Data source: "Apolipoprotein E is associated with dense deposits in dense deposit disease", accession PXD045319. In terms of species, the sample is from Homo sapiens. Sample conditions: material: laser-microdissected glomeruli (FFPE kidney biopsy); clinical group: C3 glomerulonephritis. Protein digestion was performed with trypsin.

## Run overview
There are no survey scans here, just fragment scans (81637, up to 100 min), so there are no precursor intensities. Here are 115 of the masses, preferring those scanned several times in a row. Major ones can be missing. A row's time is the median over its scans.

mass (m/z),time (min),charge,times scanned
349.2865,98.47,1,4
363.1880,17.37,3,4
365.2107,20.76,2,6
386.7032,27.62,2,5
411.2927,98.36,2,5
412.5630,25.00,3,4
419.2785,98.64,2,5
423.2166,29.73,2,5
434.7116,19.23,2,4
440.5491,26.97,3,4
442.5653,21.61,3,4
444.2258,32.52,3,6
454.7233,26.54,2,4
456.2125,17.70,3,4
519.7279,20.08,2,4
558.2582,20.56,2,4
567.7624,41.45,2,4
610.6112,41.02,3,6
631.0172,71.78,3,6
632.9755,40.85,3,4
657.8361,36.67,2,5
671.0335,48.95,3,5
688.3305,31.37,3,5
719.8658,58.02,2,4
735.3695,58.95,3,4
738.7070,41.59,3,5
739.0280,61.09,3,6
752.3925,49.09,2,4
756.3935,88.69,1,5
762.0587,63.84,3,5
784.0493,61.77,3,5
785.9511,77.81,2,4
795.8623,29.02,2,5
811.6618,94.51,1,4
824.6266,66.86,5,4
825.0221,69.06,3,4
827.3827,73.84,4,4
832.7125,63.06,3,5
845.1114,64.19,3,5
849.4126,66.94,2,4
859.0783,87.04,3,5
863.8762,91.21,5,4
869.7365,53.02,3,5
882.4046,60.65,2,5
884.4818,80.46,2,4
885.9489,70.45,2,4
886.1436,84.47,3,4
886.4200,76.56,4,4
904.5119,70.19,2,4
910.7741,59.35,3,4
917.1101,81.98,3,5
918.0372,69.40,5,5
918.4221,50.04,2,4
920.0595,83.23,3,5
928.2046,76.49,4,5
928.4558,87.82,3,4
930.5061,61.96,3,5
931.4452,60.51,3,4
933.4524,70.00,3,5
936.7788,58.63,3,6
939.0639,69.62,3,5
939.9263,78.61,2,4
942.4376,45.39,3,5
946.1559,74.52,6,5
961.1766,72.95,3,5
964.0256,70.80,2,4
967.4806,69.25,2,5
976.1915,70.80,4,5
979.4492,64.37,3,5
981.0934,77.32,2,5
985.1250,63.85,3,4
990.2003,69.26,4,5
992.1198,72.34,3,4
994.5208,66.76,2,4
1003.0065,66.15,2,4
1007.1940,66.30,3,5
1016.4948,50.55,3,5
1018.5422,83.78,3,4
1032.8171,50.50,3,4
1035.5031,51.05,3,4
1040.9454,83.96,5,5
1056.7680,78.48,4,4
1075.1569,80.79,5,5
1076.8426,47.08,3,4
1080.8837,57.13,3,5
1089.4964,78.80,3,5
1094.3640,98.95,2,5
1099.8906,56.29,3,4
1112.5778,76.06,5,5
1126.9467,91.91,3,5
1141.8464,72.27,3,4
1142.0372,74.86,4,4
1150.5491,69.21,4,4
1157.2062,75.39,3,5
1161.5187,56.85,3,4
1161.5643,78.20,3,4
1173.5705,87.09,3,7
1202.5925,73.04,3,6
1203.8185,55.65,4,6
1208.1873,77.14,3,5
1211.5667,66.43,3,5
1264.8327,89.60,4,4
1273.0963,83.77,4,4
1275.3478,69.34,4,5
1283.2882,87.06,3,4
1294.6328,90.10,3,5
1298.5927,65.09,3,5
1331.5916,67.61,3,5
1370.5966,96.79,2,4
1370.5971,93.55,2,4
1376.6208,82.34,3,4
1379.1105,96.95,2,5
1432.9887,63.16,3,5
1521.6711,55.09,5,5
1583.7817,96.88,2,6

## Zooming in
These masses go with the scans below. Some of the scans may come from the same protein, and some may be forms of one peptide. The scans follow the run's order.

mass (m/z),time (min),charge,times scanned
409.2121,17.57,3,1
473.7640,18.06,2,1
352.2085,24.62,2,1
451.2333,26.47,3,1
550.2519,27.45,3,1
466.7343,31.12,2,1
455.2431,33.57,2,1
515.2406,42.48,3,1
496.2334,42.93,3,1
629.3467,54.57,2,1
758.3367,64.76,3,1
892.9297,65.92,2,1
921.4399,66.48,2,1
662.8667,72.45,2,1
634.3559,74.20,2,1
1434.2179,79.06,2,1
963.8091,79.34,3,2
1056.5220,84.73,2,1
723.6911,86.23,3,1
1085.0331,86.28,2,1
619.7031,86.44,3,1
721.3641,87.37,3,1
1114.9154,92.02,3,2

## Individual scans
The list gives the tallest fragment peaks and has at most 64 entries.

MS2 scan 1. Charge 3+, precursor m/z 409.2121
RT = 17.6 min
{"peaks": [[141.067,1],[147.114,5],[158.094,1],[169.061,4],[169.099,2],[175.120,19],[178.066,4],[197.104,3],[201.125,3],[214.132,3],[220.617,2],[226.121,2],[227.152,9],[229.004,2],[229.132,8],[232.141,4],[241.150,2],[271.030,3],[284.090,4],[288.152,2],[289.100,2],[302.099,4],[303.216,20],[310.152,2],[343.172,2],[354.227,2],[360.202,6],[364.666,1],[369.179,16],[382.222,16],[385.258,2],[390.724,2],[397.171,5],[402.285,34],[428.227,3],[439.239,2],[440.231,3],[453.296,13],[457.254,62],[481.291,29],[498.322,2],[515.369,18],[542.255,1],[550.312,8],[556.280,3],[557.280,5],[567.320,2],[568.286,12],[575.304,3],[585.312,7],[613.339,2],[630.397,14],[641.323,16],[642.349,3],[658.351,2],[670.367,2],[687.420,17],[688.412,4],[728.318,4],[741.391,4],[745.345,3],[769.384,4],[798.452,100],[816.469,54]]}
What each peak is: y1 +R 175.120, y2 +G 232.141, y3 +Q 360.202, y4 +P 457.254, y4^2+ 229.132, y5 +Q 585.312, y6 +C[Carbamidomethyl] 745.345, b2 +GR 214.132, b4 +PA 382.222, b5 +V 481.291, b5^2+ 241.150, b6 +C[Carbamidomethyl] 641.323, b7 +Q 769.384, y1-17 158.094, y3-17 343.172, y4-17 440.231, y4-17^2+ 220.617, y5-17 568.286, y6-17 728.318, y6-17^2+ 364.666, b2-17 197.104, a4 354.227, a5 453.296, a7 741.391
Potential peptides:
  GRPAVC[Carbamidomethyl]QPQGR | confident

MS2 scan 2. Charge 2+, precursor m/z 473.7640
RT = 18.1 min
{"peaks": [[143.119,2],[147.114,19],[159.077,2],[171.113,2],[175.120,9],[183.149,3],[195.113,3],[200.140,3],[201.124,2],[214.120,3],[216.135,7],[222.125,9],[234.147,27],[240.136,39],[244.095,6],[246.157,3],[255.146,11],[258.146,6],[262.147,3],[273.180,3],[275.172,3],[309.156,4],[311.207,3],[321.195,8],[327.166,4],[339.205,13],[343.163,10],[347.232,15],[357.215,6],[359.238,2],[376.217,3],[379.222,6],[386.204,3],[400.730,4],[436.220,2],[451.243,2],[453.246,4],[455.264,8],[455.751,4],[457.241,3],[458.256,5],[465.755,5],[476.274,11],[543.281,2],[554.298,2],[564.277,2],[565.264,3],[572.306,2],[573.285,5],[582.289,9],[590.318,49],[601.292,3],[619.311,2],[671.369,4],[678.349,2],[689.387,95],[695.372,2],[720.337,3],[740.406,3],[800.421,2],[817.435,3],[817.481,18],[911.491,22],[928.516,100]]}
What each peak is: y1 +K 147.114, y2 +S 234.147, y3 +L 347.232, y4 +E 476.274, y5 +N 590.318, y6 +V 689.387, y7 +K 817.481, b2 +EK 258.146, b3 +V 357.215, b7 800.421, y2-18 216.135, y5-18 572.306, y6-18 671.369, y7-17^2+ 400.730, b2-18 240.136, b3-18 339.205, b4-18 453.246, b5-18 582.289, b6-18 695.372, int. LS 201.124, int. VN 214.120, int. NE 244.095, int. VNE 343.163
Potential peptides:
  EKVNELSK | confident

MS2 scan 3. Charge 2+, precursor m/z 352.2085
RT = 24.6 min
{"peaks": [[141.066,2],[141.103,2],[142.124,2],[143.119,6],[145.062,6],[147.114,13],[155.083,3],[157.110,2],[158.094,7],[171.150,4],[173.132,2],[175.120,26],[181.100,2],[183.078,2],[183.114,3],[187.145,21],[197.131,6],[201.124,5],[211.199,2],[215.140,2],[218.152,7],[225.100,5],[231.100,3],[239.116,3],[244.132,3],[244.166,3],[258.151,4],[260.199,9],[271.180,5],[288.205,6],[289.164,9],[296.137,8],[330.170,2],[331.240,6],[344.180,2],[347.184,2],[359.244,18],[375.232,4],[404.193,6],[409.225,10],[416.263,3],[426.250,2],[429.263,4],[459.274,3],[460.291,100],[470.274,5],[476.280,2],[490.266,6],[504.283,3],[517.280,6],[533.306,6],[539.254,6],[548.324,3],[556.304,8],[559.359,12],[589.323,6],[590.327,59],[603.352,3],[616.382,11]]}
What each peak is: y1 +R 175.120, y2 +I 288.205, y3 +A 359.244, y4 +T 460.291, y5 +V 559.359, y6 +G 616.382, b2 +SG 145.062, b3 +V 244.132, y1-18 157.110, y1-17 158.094, y2-17 271.180, int. VT-28 173.132, int. VT-18 183.114, int. VT 201.124
Potential peptides:
  SGVTAIR | confident

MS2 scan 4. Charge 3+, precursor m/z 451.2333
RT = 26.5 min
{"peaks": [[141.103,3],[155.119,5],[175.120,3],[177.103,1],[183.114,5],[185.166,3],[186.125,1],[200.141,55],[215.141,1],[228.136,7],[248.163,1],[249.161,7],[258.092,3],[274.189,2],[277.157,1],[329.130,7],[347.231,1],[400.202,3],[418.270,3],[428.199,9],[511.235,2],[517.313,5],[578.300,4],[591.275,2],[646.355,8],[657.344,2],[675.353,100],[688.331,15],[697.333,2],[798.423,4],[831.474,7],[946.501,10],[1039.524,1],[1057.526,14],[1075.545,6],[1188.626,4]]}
What each peak is: y1 +R 175.120, y4 +TLQ 517.313, y5 +E 646.355, y7 +GK 831.474, y8 +N[Deamidated] 946.501, y9 +E 1075.545, y10 +L 1188.626, b2 +YL 277.157, y9-18 1057.526, b6-18 688.331, a2 249.161
Potential peptides:
  YLEN[Deamidated]GKETLQR | confident

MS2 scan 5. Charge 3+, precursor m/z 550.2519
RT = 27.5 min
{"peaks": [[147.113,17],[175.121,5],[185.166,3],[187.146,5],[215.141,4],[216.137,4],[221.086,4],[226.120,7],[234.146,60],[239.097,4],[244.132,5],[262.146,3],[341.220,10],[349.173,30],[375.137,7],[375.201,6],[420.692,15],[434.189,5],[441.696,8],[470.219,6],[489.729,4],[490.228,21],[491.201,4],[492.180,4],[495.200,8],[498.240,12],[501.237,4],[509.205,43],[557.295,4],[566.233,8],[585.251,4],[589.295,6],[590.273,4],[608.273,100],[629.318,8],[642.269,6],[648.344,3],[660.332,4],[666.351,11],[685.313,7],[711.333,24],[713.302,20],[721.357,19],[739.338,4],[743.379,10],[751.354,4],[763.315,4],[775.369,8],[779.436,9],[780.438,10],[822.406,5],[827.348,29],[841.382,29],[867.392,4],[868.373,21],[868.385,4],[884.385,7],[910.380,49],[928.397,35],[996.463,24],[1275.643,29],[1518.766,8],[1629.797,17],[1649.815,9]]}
What each peak is: y1 +K 147.113, y2 +S 234.146, y3 +N[Deamidated] 349.173, y4 +C[Carbamidomethyl] 509.205, y5 +V 608.273, y6 +I 721.357, y7 +T 822.406, y11^2+ 590.273, b4 470.219, b6 +GD 642.269, b7 +A 713.302, b8 +N 827.348, b9 +T 928.397, y2-18 216.137, y4-17 492.180, y13-18^2+ 685.313, b9-18 910.380, int. TI-28 187.146, int. TI 215.141, int. VC[Carbamidomethyl]N[Deamidated] 375.137
Potential peptides:
  FNAHGDANTIVC[Carbamidomethyl]N[Deamidated]SK | confident

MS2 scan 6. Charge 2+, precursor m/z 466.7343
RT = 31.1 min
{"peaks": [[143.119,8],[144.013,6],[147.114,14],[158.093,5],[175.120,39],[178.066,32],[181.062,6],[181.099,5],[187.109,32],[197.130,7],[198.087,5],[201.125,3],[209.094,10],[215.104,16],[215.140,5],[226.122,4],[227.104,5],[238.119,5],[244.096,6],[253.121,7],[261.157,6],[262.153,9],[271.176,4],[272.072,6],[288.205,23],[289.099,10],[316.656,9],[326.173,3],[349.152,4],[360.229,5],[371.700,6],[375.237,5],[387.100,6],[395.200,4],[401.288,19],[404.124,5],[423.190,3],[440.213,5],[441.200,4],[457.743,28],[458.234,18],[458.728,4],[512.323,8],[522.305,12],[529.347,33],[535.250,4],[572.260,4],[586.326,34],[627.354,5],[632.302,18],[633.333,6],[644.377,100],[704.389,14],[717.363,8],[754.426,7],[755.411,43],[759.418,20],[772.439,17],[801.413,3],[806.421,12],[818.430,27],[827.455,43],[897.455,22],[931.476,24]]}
What each peak is: y1 +R 175.120, y2 +L 288.205, y3 +L 401.288, y4 +Q 529.347, y5 +D 644.377, y6 +Q 772.439, b2 +C[Carbamidomethyl]Q 289.099, b3 +D 404.124, y1-17 158.093, y2-17 271.176, y4-17 512.323, y5-17 627.354, y6-18 754.426, y6-17 755.411, b2-17 272.072, b3-17 387.100
Potential peptides:
  C[Carbamidomethyl]QDQLLR | confident

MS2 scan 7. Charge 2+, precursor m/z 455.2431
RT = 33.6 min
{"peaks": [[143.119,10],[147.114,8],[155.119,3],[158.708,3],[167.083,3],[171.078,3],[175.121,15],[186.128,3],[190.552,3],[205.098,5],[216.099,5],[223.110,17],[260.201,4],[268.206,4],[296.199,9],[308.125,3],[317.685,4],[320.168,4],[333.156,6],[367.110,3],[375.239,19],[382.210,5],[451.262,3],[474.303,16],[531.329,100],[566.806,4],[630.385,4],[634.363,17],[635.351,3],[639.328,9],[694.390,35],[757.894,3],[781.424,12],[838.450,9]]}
What each peak is: y1 +R 175.121, y3 +SI 375.239, y4 +V 474.303, y5 +G 531.329, y6 +Y 694.390, y7 +S 781.424, y8 +G 838.450, b3 +AGS 216.099, y7-18^2+ 382.210, int. GSY 308.125
Potential peptides:
  AGSYGVSIR | confident

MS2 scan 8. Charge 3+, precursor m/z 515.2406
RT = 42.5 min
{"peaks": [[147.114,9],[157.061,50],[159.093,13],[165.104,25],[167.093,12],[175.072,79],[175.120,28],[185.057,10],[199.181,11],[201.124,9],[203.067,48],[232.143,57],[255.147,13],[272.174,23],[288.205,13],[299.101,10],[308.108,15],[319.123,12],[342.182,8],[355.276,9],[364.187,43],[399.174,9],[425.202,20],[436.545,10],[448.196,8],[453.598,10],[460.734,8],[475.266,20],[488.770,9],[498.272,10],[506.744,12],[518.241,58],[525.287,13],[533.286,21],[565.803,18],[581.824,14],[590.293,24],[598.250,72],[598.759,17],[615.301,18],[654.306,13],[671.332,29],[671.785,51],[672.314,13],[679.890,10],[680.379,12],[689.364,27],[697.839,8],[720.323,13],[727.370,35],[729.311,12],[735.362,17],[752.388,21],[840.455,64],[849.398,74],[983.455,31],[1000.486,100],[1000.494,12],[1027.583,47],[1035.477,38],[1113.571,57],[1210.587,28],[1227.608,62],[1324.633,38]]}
What each peak is: y1 +R 175.120, y2 +P 272.174, y4 +FN 533.286, y5 +H[Carbamidomethyl] 727.370, y5^2+ 364.187, y6 +L 840.455, y7 +C[Carbamidomethyl] 1000.486, y8 +L 1113.571, y9 +N 1227.608, y10^2+ +N 671.332, b2 +DS 203.067, y2-17 255.147, y7-17 983.455, y9-17 1210.587, y10-17 1324.633, b2-18 185.057, b3-18 299.101, a2 175.072, int. NNL 342.182
Potential peptides:
  DSNNLC[Carbamidomethyl]LH[Carbamidomethyl]FNPR | likely

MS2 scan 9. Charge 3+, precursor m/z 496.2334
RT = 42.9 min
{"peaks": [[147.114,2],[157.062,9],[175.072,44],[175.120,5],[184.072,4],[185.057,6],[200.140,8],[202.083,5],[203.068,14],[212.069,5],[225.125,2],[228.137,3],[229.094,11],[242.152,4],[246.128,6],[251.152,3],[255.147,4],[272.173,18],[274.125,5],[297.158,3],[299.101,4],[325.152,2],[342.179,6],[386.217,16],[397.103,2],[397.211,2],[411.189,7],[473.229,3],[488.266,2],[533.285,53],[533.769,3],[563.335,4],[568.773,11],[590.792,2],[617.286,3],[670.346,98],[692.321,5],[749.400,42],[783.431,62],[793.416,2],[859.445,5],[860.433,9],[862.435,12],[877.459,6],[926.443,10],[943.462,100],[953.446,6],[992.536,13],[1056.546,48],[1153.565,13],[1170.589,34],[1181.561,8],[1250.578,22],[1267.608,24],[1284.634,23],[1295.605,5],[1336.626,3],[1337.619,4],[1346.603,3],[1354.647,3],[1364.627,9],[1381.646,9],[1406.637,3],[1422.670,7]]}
What each peak is: y1 +R 175.120, y2 +P 272.173, y3 +N 386.217, y4 +F 533.285, y5 +H 670.346, y6 +L 783.431, y7 +C[Carbamidomethyl] 943.462, y8 +L 1056.546, y9 +N 1170.589, y10 +N 1284.634, b2 +DS 203.068, y2-17 255.147, y7-17 926.443, y9-17 1153.565, y10-17 1267.608, y11-17 1354.647, b2-18 185.057, b3-18 299.101, a2 175.072, int. SN-18 184.072, int. NL-28 200.140, int. SN 202.083, int. NL 228.137, int. NN 229.094, int. LC[Carbamidomethyl]-28 246.128, int. LH 251.152, int. LC[Carbamidomethyl] 274.125, int. NNL 342.179
Potential peptides:
  DSNNLC[Carbamidomethyl]LHFNPR | confident

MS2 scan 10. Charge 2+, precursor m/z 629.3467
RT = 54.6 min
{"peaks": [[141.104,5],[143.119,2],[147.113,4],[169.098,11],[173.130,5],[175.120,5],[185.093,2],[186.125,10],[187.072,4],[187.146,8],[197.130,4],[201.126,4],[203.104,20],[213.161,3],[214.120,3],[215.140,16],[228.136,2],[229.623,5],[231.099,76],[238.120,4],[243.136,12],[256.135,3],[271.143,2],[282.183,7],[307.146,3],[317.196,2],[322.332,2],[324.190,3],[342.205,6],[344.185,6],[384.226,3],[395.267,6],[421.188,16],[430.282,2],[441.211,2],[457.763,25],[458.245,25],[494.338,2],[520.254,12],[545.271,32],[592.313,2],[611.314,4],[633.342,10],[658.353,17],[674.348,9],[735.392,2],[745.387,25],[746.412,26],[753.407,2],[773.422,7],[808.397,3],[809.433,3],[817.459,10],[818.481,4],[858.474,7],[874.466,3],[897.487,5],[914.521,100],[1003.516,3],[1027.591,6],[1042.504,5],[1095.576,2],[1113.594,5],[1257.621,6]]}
What each peak is: y1 +K 147.113, y2 +C[Carbamidomethyl] 307.146, y3 +N 421.188, y4 +V 520.254, y5 +L 633.342, y6 +L 746.412, y7 +A 817.459, y8 +P 914.521, y8^2+ 457.763, y9 +I 1027.591, b2 +TE 231.099, b3 +I 344.185, y8-17 897.487, a2 203.104, int. PA-28 141.104, int. PA 169.098, int. VN-28 186.125, int. LV 213.161, int. VN 214.120, int. EI-28 215.140, int. EI 243.136, int. IPA 282.183, int. IPAL 395.267, int. PALLV 494.338
Potential peptides:
  TEIPALLVNC[Carbamidomethyl]K | confident

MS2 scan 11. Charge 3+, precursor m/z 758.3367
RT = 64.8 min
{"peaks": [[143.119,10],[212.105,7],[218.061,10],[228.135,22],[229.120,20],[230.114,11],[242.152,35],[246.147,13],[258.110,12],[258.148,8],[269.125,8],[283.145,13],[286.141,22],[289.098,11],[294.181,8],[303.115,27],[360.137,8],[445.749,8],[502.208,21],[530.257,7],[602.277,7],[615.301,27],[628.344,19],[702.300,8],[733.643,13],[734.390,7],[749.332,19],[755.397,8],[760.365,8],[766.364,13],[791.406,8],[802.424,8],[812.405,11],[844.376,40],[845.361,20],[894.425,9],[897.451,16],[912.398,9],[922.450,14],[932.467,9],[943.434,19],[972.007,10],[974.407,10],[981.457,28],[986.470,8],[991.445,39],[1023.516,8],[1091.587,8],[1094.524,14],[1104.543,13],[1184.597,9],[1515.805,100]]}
What each peak is: y2 +QV 246.147, y7 749.332, y8 +Y 912.398, b3 +AAC[Carbamidomethyl] 303.115, b5 +AQ 502.208, b6 +L 615.301, b8 +ND 844.376, b9 +F 991.445, b10 +L 1104.543, y2-18 228.135, y2-17 229.120, b9-17 974.407, int. C[Carbamidomethyl]AQ 360.137
Potential peptides:
  AAC[Carbamidomethyl]AQLNDFLQEYGTQGC[Carbamidomethyl]QV | probable

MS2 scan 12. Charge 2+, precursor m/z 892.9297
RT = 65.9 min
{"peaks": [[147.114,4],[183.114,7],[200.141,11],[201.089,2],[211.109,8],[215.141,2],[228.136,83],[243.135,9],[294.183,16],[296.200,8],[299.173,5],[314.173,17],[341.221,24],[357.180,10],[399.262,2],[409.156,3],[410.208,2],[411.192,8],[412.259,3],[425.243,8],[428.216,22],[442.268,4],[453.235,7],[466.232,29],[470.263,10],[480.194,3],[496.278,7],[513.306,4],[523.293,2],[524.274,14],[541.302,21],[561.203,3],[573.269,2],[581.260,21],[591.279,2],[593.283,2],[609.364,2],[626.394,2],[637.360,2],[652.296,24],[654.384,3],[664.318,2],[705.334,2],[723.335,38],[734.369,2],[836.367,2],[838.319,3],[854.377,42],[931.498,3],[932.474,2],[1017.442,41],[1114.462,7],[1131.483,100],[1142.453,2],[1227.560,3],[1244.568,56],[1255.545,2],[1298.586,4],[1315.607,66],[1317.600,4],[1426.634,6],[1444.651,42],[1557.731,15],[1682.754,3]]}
What each peak is: y1 +K 147.114, y2 +F 294.183, y4 +GD 466.232, y5 +D 581.260, y6 +A 652.296, y7 +A 723.335, y8 +M 854.377, y9 +Y 1017.442, y10 +N 1131.483, y11 +I 1244.568, y12 +A 1315.607, y13 +E 1444.651, y14 +L 1557.731, b2 +LN 228.136, b3 +L 341.221, b4 +E 470.263, b5 +A 541.302, b6 +I 654.384, b8 +NY 931.498, y8-18 836.367, y10-17 1114.462, y12-17 1298.586, y13-18 1426.634, b2-17 211.109, b4-17 453.235, b5-18 523.293, b5-17 524.274, b6-17 637.360, a2 200.141, a4 442.268, a5 513.306, a6 626.394, int. EA 201.089, int. LE-28 215.141, int. LE 243.135, int. AIN 299.173, int. LEA 314.173, int. NLE 357.180, int. NYM 409.156, int. NLEA 428.216, int. NYMA 480.194
Potential peptides:
  LNLEAINYMAADGDFK | confident

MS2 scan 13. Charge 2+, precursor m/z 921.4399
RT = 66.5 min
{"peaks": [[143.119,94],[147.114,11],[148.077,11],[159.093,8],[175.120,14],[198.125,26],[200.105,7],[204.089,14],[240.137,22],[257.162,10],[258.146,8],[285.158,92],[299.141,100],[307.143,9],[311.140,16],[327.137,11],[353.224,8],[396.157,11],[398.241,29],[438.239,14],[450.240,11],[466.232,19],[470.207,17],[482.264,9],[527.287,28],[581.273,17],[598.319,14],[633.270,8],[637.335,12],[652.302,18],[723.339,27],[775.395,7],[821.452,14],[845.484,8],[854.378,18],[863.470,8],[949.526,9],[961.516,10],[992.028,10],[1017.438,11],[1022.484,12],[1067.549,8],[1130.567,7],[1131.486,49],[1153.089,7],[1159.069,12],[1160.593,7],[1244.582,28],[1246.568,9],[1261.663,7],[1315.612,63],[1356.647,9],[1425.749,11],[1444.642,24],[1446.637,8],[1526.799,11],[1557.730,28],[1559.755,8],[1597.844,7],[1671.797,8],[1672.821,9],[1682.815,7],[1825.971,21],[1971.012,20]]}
Against scan 12, the neutral mass is about 57.02 Da heavier. Recurring here: scan 12's y7, y8, y9, y10, y11, y12, y13 and y14. Moved by the same mass: scan 12's b2 to 285.158, b3 to 398.241, b4 to 527.287, b5 to 598.319.
What each peak is: y1 +K 147.114, y4 +GDF 466.232, y6 +AD 652.302, y7 +A 723.339, y8 +M 854.378, y9 +Y 1017.438, y10 +N 1131.486, y11 +I 1244.582, y12 +A 1315.612, y13 +E 1444.642, y14 +L 1557.730, y15 +N 1671.797, b2 +[Carbamidomethyl]-LN 285.158, b3 +L 398.241, b4 +E 527.287, b5 +A 598.319, a1 143.119, a2 257.162
Potential peptides:
  [Carbamidomethyl]-LNLEAINYMAADGDFK | probable

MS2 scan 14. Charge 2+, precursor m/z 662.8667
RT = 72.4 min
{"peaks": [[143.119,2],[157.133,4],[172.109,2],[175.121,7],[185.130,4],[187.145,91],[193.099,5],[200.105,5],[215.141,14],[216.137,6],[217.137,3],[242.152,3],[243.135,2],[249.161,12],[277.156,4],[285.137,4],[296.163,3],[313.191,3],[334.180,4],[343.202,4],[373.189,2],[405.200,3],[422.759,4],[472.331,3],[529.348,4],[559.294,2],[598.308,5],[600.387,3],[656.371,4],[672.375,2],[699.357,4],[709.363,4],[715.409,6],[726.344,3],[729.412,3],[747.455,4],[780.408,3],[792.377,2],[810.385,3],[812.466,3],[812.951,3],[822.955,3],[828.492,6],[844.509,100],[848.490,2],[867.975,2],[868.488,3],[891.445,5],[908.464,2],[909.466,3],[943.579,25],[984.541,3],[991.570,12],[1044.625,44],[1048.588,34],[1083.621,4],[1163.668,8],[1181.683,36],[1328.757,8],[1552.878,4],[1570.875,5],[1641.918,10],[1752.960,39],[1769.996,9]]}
What each peak is: y1 +R 175.121, y4 +QLL 529.348, y5 +E[Carbamidomethyl] 715.409, y6 +L 828.492, y7 +Y 991.570, y8 +G 1048.588, b2 +YL 277.156, b3 +G 334.180, a2 249.161
Potential peptides:
  YLGYLE[Carbamidomethyl]QLLR | possible

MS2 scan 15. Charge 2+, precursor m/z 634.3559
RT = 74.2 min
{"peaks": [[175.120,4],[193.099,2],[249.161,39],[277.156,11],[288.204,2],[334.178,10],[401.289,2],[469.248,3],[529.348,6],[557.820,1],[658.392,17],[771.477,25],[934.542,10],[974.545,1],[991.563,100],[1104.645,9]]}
What each peak is: y1 +R 175.120, y2 +L 288.204, y3 +L 401.289, y4 +Q 529.348, y5 +E 658.392, y6 +L 771.477, y7 +Y 934.542, y8 +G 991.563, y9 +L 1104.645, b2 +YL 277.156, b3 +G 334.178, y8-17 974.545, a2 249.161
Potential peptides:
  YLGYLEQLLR | confident

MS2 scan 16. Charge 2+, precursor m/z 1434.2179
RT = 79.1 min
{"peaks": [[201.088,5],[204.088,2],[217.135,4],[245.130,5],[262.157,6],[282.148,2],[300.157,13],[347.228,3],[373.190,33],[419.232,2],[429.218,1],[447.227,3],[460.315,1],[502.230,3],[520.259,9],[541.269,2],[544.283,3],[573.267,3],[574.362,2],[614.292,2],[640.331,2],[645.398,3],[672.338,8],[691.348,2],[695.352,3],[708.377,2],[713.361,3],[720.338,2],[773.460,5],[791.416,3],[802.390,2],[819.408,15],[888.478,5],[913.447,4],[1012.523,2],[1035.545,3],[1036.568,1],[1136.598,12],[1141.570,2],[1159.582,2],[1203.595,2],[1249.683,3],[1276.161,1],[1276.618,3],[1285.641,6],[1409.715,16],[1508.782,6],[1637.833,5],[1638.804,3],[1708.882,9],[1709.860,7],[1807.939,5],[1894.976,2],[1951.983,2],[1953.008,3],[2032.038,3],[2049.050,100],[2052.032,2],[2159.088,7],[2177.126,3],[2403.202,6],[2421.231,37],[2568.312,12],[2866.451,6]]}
What each peak is: y3 +TVK 347.228, y4 +L 460.315, y5 +N 574.362, y6 +A 645.398, y7 +Q 773.460, y8 +D 888.478, y9 +F 1035.545, y10 +T 1136.598, y11 +I 1249.683, y12 +C[Carbamidomethyl] 1409.715, y13 +V 1508.782, y14 +E 1637.833, y15 +A 1708.882, y16 +V 1807.939, y17 +S 1894.976, y18 +G 1951.983, y19 +P 2049.050, y20 +Q 2177.126, y22 +PF 2421.231, y23 +F 2568.312, b2 +EA 201.088, b3 +V 300.157, b4 +F 447.227, b5 +P 544.283, b6 +F 691.348, b7 +Q 819.408, b11 1159.582, y19-17 2032.038, y20-18 2159.088, y22-18 2403.202, y23-17^2+ 1276.161, b3-18 282.148, b4-18 429.218, b7-17 802.390, b11-18 1141.570, a4 419.232, a7 791.416, int. FP-28 217.135, int. FP 245.130, int. PFQ 373.190, int. FPFQ 520.259, int. PGSVAE 541.269
Potential peptides:
  EAVFPFQPGSVAEVC[Carbamidomethyl]ITFDQANLTVK | confident

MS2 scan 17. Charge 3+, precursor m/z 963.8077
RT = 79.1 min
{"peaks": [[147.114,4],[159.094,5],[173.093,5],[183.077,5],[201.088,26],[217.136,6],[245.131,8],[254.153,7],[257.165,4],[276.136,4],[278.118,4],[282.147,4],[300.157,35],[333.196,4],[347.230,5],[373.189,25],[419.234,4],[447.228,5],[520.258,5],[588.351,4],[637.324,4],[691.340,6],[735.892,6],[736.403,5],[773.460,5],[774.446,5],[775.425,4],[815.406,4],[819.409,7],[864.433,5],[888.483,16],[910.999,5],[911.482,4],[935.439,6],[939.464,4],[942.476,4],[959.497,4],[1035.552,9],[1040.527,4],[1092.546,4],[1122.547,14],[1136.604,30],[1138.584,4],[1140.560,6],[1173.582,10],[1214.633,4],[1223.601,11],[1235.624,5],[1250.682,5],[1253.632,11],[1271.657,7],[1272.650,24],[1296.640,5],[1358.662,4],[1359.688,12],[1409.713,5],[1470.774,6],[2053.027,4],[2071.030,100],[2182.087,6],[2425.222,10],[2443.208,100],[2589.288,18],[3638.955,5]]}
Relative to scan 16, the neutral mass is about 21.98 Da heavier. Recurring here: that scan's b4, b7, y3, y7, y8, y9, y10 and y12. Shifted by that mass: that scan's y19 to 2071.030, y22 to 2443.208.
What each peak is: y1 +K 147.114, y3 +TV 347.230, y7 773.460, y8 +D 888.483, y9 +F 1035.552, y10 +T 1136.604, y12 +C[Carbamidomethyl]I 1409.713, y19 2071.030, y21^2+ +FQ 1173.582, y22 +P 2443.208, b2 +EA 201.088, b3 +V 300.157, b4 +F 447.228, b7 +PFQ 819.409, y19-18 2053.027, y22-18 2425.222, b2-18 183.077, b3-18 282.147, a2 173.093, a4 419.234, int. FP-28 217.136, int. FP 245.131, int. FQ 276.136, int. PFQ 373.189, int. FPFQ 520.258
Potential peptides:
  EAVFPFQPGSVAEVC[Carbamidomethyl]ITFDQANLTVK with a sodium ion in place of a proton (+21.982 Da); the site is not settled | probable

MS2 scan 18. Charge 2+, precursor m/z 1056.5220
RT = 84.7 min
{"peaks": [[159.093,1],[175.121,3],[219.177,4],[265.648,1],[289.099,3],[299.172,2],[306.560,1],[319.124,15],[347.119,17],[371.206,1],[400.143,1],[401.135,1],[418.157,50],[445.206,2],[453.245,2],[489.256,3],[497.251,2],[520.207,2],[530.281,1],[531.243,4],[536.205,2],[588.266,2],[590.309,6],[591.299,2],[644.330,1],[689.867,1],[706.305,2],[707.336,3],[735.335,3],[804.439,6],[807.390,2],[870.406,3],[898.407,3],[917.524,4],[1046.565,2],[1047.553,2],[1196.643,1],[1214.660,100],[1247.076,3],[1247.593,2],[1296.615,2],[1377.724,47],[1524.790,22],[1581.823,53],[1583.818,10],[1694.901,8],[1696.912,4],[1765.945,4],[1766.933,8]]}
What each peak is: y1 +R 175.121, y3 +WQ 489.256, y4 +T 590.309, y6 +TL 804.439, y7 +I 917.524, y8 +E 1046.565, y10 +PA 1214.660, y11 +Y 1377.724, y12 +F 1524.790, y13 +G 1581.823, y14 +L 1694.901, y15 +A 1765.945, b2 +C[Carbamidomethyl]W 347.119, b3 +A 418.157, b4 +L 531.243, b5 +G 588.266, b6 +F 735.335, b7 +Y 898.407, y10-18 1196.643, b3-18 400.143, a2 319.124, a6 707.336, a7 870.406, imm W 159.093
Potential peptides:
  C[Carbamidomethyl]WALGFYPAEITLTWQR | confident

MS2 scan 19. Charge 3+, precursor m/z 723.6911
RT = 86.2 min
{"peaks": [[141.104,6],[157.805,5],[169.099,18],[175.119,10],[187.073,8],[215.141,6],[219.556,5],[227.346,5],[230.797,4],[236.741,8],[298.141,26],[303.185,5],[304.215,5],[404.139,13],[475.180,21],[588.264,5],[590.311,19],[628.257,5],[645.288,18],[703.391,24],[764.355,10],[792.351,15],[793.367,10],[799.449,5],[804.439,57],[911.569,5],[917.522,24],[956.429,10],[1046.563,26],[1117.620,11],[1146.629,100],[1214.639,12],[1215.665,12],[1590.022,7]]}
Against scan 18, this peptide measures about 57.02 Da heavier. Recurring here: scan 18's y1, y4, y6, y7, y8 and y10. Shifted by that mass: that scan's b2 to 404.139, b3 to 475.180, b4 to 588.264, b5 to 645.288, b6 to 792.351.
What each peak is: y1 +R 175.119, y4 +TWQ 590.311, y5 +L 703.391, y6 +T 804.439, y7 +I 917.522, y8 +E 1046.563, y9 +A 1117.620, y10 +P 1214.639, b2 +[Carbamidomethyl]-C[Carbamidomethyl]W 404.139, b3 +A 475.180, b4 +L 588.264, b5 +G 645.288, b6 +F 792.351, a6 764.355, int. PA-28 141.104, int. PA 169.099, int. IT 215.141, int. PAE 298.141
Potential peptides:
  [Carbamidomethyl]-C[Carbamidomethyl]WALGFYPAEITLTWQR | likely

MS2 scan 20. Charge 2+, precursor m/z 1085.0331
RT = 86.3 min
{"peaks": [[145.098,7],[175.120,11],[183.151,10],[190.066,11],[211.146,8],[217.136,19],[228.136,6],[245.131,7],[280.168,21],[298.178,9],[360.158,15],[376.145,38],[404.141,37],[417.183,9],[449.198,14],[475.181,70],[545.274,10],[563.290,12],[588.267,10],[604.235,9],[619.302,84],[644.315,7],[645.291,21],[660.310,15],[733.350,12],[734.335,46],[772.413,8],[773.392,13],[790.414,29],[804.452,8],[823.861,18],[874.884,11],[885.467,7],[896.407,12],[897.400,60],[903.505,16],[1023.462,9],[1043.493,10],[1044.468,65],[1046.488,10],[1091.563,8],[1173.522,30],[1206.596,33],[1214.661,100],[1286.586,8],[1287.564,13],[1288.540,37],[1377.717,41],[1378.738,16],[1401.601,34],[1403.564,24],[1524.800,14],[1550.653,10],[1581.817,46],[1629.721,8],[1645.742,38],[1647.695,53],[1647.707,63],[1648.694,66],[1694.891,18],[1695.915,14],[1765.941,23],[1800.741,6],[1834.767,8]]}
What each peak is: y1 +R 175.120, y6 804.452, y10 1214.661, y11 +Y 1377.717, y12 +F 1524.800, y13 +G 1581.817, y14 +L 1694.891, y15 +A 1765.941, b2 +[Carbamidomethyl]-C[Carbamidomethyl]W 404.141, b3 +A 475.181, b4 +L 588.267, b5 +G 645.291, a1 190.066, a2 376.145
Potential peptides:
  [Carbamidomethyl]-C[Carbamidomethyl]WALGFYPAEITLTWQR | unlikely

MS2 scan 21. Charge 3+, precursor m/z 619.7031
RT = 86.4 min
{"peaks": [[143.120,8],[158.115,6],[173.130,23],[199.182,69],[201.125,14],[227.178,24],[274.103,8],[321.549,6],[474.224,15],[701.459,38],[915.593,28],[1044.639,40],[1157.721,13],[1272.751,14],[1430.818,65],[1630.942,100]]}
What each peak is: y6 701.459, y8 +TI 915.593, y9 +E 1044.639, y10 +I 1157.721, y11 +D 1272.751, y13 +SA 1430.818, y15 +SI 1630.942, b2 +IL 227.178, a2 199.182, int. LS-28 173.130, int. LS 201.125, int. SAD 274.103
Potential peptides:
  ILSISADIETIGEILK[Methyl]K | unlikely
  ILSISADIETIGEILKK[Methyl] | unlikely
  ILSISADIETIGE[Methyl]ILKK | unlikely

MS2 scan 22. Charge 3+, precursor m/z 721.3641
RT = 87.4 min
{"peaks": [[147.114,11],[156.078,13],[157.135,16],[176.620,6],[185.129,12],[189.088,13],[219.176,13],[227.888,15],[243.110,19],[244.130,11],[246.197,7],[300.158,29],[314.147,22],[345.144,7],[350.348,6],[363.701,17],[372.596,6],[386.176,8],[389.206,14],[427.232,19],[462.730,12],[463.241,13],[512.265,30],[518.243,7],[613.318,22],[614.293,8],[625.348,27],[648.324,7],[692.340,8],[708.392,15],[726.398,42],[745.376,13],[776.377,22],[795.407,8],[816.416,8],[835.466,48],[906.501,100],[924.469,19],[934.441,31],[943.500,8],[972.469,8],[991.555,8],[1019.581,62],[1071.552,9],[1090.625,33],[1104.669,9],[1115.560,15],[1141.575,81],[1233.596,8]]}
What each peak is: y1 +H 156.078, y2 +S 243.110, y3 +A 314.147, y4 +I 427.232, y5 +W 613.318, y6 +Y 776.377, y8 +SA 934.441, y11 +DAL 1233.596, b2 +ST 189.088, b7 745.376, b8 +A 816.416, b11 +LDA 1115.560, int. ALD 300.158, int. TQD 345.144
Potential peptides:
  STQDTVIALDALSAYWIASH | confident

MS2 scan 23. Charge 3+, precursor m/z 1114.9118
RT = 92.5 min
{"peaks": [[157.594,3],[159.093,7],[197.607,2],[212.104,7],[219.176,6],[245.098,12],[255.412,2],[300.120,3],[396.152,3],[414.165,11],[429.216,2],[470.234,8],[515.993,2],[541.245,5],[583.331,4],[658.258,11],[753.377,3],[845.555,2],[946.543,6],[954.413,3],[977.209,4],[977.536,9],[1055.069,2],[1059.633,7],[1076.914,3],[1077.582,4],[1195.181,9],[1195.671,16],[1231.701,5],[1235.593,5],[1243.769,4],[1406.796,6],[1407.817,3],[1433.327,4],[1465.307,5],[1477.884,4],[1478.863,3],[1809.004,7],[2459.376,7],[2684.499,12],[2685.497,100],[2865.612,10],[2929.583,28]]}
What each peak is: y4 470.234, y5 +L 583.331, y8 +HLL 946.543, y9 +L 1059.633, y11 +AL 1243.769, y12 +Y 1406.796, y13 +A 1477.884, y16 +ETT 1809.004, y21^2+ 1195.181, y24 +PQA 2685.497, y26 +PM[Oxidation] 2929.583, y26^2+ 1465.307, b2 +NP 212.104, b4 +SD 414.165, b6 +PM[Oxidation] 658.258, b9 +PQA 954.413, b12 +PAL 1235.593, b4-18 396.152, int. PM[Oxidation] 245.098, int. PSD 300.120, int. WIE 429.216, int. PM[Oxidation]PQA 541.245, imm W 159.093
Potential peptides:
  NPSDPM[Oxidation]PQAPALWIETTAYALLHLLLHEGK | probable

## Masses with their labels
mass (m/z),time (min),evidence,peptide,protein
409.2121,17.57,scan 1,GRPAVC[Carbamidomethyl]QPQGR,"KPRP (or a close relative), a contaminant"
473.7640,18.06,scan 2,EKVNELSK,"CSN1S1 of Bos taurus, a contaminant"
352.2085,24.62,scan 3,SGVTAIR,CGNL1
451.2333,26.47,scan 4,YLEN[Deamidated]GKETLQR,HLA-A (or a close relative)
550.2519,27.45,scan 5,FNAHGDANTIVC[Carbamidomethyl]N[Deamidated]SK,LGALS1
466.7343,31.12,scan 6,C[Carbamidomethyl]QDQLLR,NRIP2
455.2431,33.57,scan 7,AGSYGVSIR,CGNL1
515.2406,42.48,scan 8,DSNNLC[Carbamidomethyl]LH[Carbamidomethyl]FNPR (uncertain),"LGALS1, if the peptide is right"
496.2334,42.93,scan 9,DSNNLC[Carbamidomethyl]LHFNPR,LGALS1
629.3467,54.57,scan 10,TEIPALLVNC[Carbamidomethyl]K,NRIP2
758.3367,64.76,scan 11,AAC[Carbamidomethyl]AQLNDFLQEYGTQGC[Carbamidomethyl]QV,C4B (or a close relative)
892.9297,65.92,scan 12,LNLEAINYMAADGDFK,LGALS1
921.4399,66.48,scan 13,[Carbamidomethyl]-LNLEAINYMAADGDFK,LGALS1
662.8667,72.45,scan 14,YLGYLE[Carbamidomethyl]QLLR (only a guess),"CSN1S1 of Bos taurus, a contaminant, if the peptide is right"
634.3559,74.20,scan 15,YLGYLEQLLR,"CSN1S1 of Bos taurus, a contaminant"
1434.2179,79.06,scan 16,EAVFPFQPGSVAEVC[Carbamidomethyl]ITFDQANLTVK,LGALS1
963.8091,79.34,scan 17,EAVFPFQPGSVAEVC[Carbamidomethyl]ITFDQANLTVK + a sodium ion in place of a proton (+21.982 Da) (site open),LGALS1
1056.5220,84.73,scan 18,C[Carbamidomethyl]WALGFYPAEITLTWQR,HLA-A (or a close relative)
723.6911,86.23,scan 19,[Carbamidomethyl]-C[Carbamidomethyl]WALGFYPAEITLTWQR (uncertain),"HLA-A (or a close relative), if the peptide is right"
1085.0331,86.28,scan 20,[Carbamidomethyl]-C[Carbamidomethyl]WALGFYPAEITLTWQR (only a guess),"HLA-A (or a close relative), if the peptide is right"
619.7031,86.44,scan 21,ILSISADIETIGEILK[Methyl]K (only a guess),"HNRNPK, if the peptide is right"
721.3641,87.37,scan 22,STQDTVIALDALSAYWIASH,C4B (or a close relative)
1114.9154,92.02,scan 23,NPSDPM[Oxidation]PQAPALWIETTAYALLHLLLHEGK,C4B (or a close relative)

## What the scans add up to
- Scans 2 and 15: 2 peptides of Alpha-S1-casein (CSN1S1, P02662, Bos taurus), a common contaminant. These scans cover residues 50-57 and 106-115 of its 214 residues. Scan 14 may belong here too.
- Scans 3 and 7: 2 peptides of Cingulin-like protein 1 (CGNL1, Q0VF96). These scans cover residues 37-45 and 211-217 of its 1302 residues.
- Scans 4 and 18: 2 peptides of HLA class I histocompatibility antigen, A alpha chain (HLA-A, P04439). These scans cover residues 195-205 and 227-243 of its 365 residues. Each could also come from a close relative. Scans 19 and 20 may belong here too.
- Scans 5, 9, 12, 13, 16 and 17: 4 peptides of Galectin-1 (LGALS1, P09382). These scans cover residues 38-64, 75-100 and 113-128 of its 135 residues. Scan 8 may belong here too.
- Scans 6 and 10: 2 peptides of Nuclear receptor-interacting protein 2 (NRIP2, Q9BQI9). These scans cover residues 155-172 of its 281 residues.
- Scans 11, 22 and 23: 3 peptides of Complement C4-B (C4B, P0C0L5). These scans cover residues 1249-1278, 1301-1320 and 1725-1744 of its 1744 residues. Each could also come from a close relative.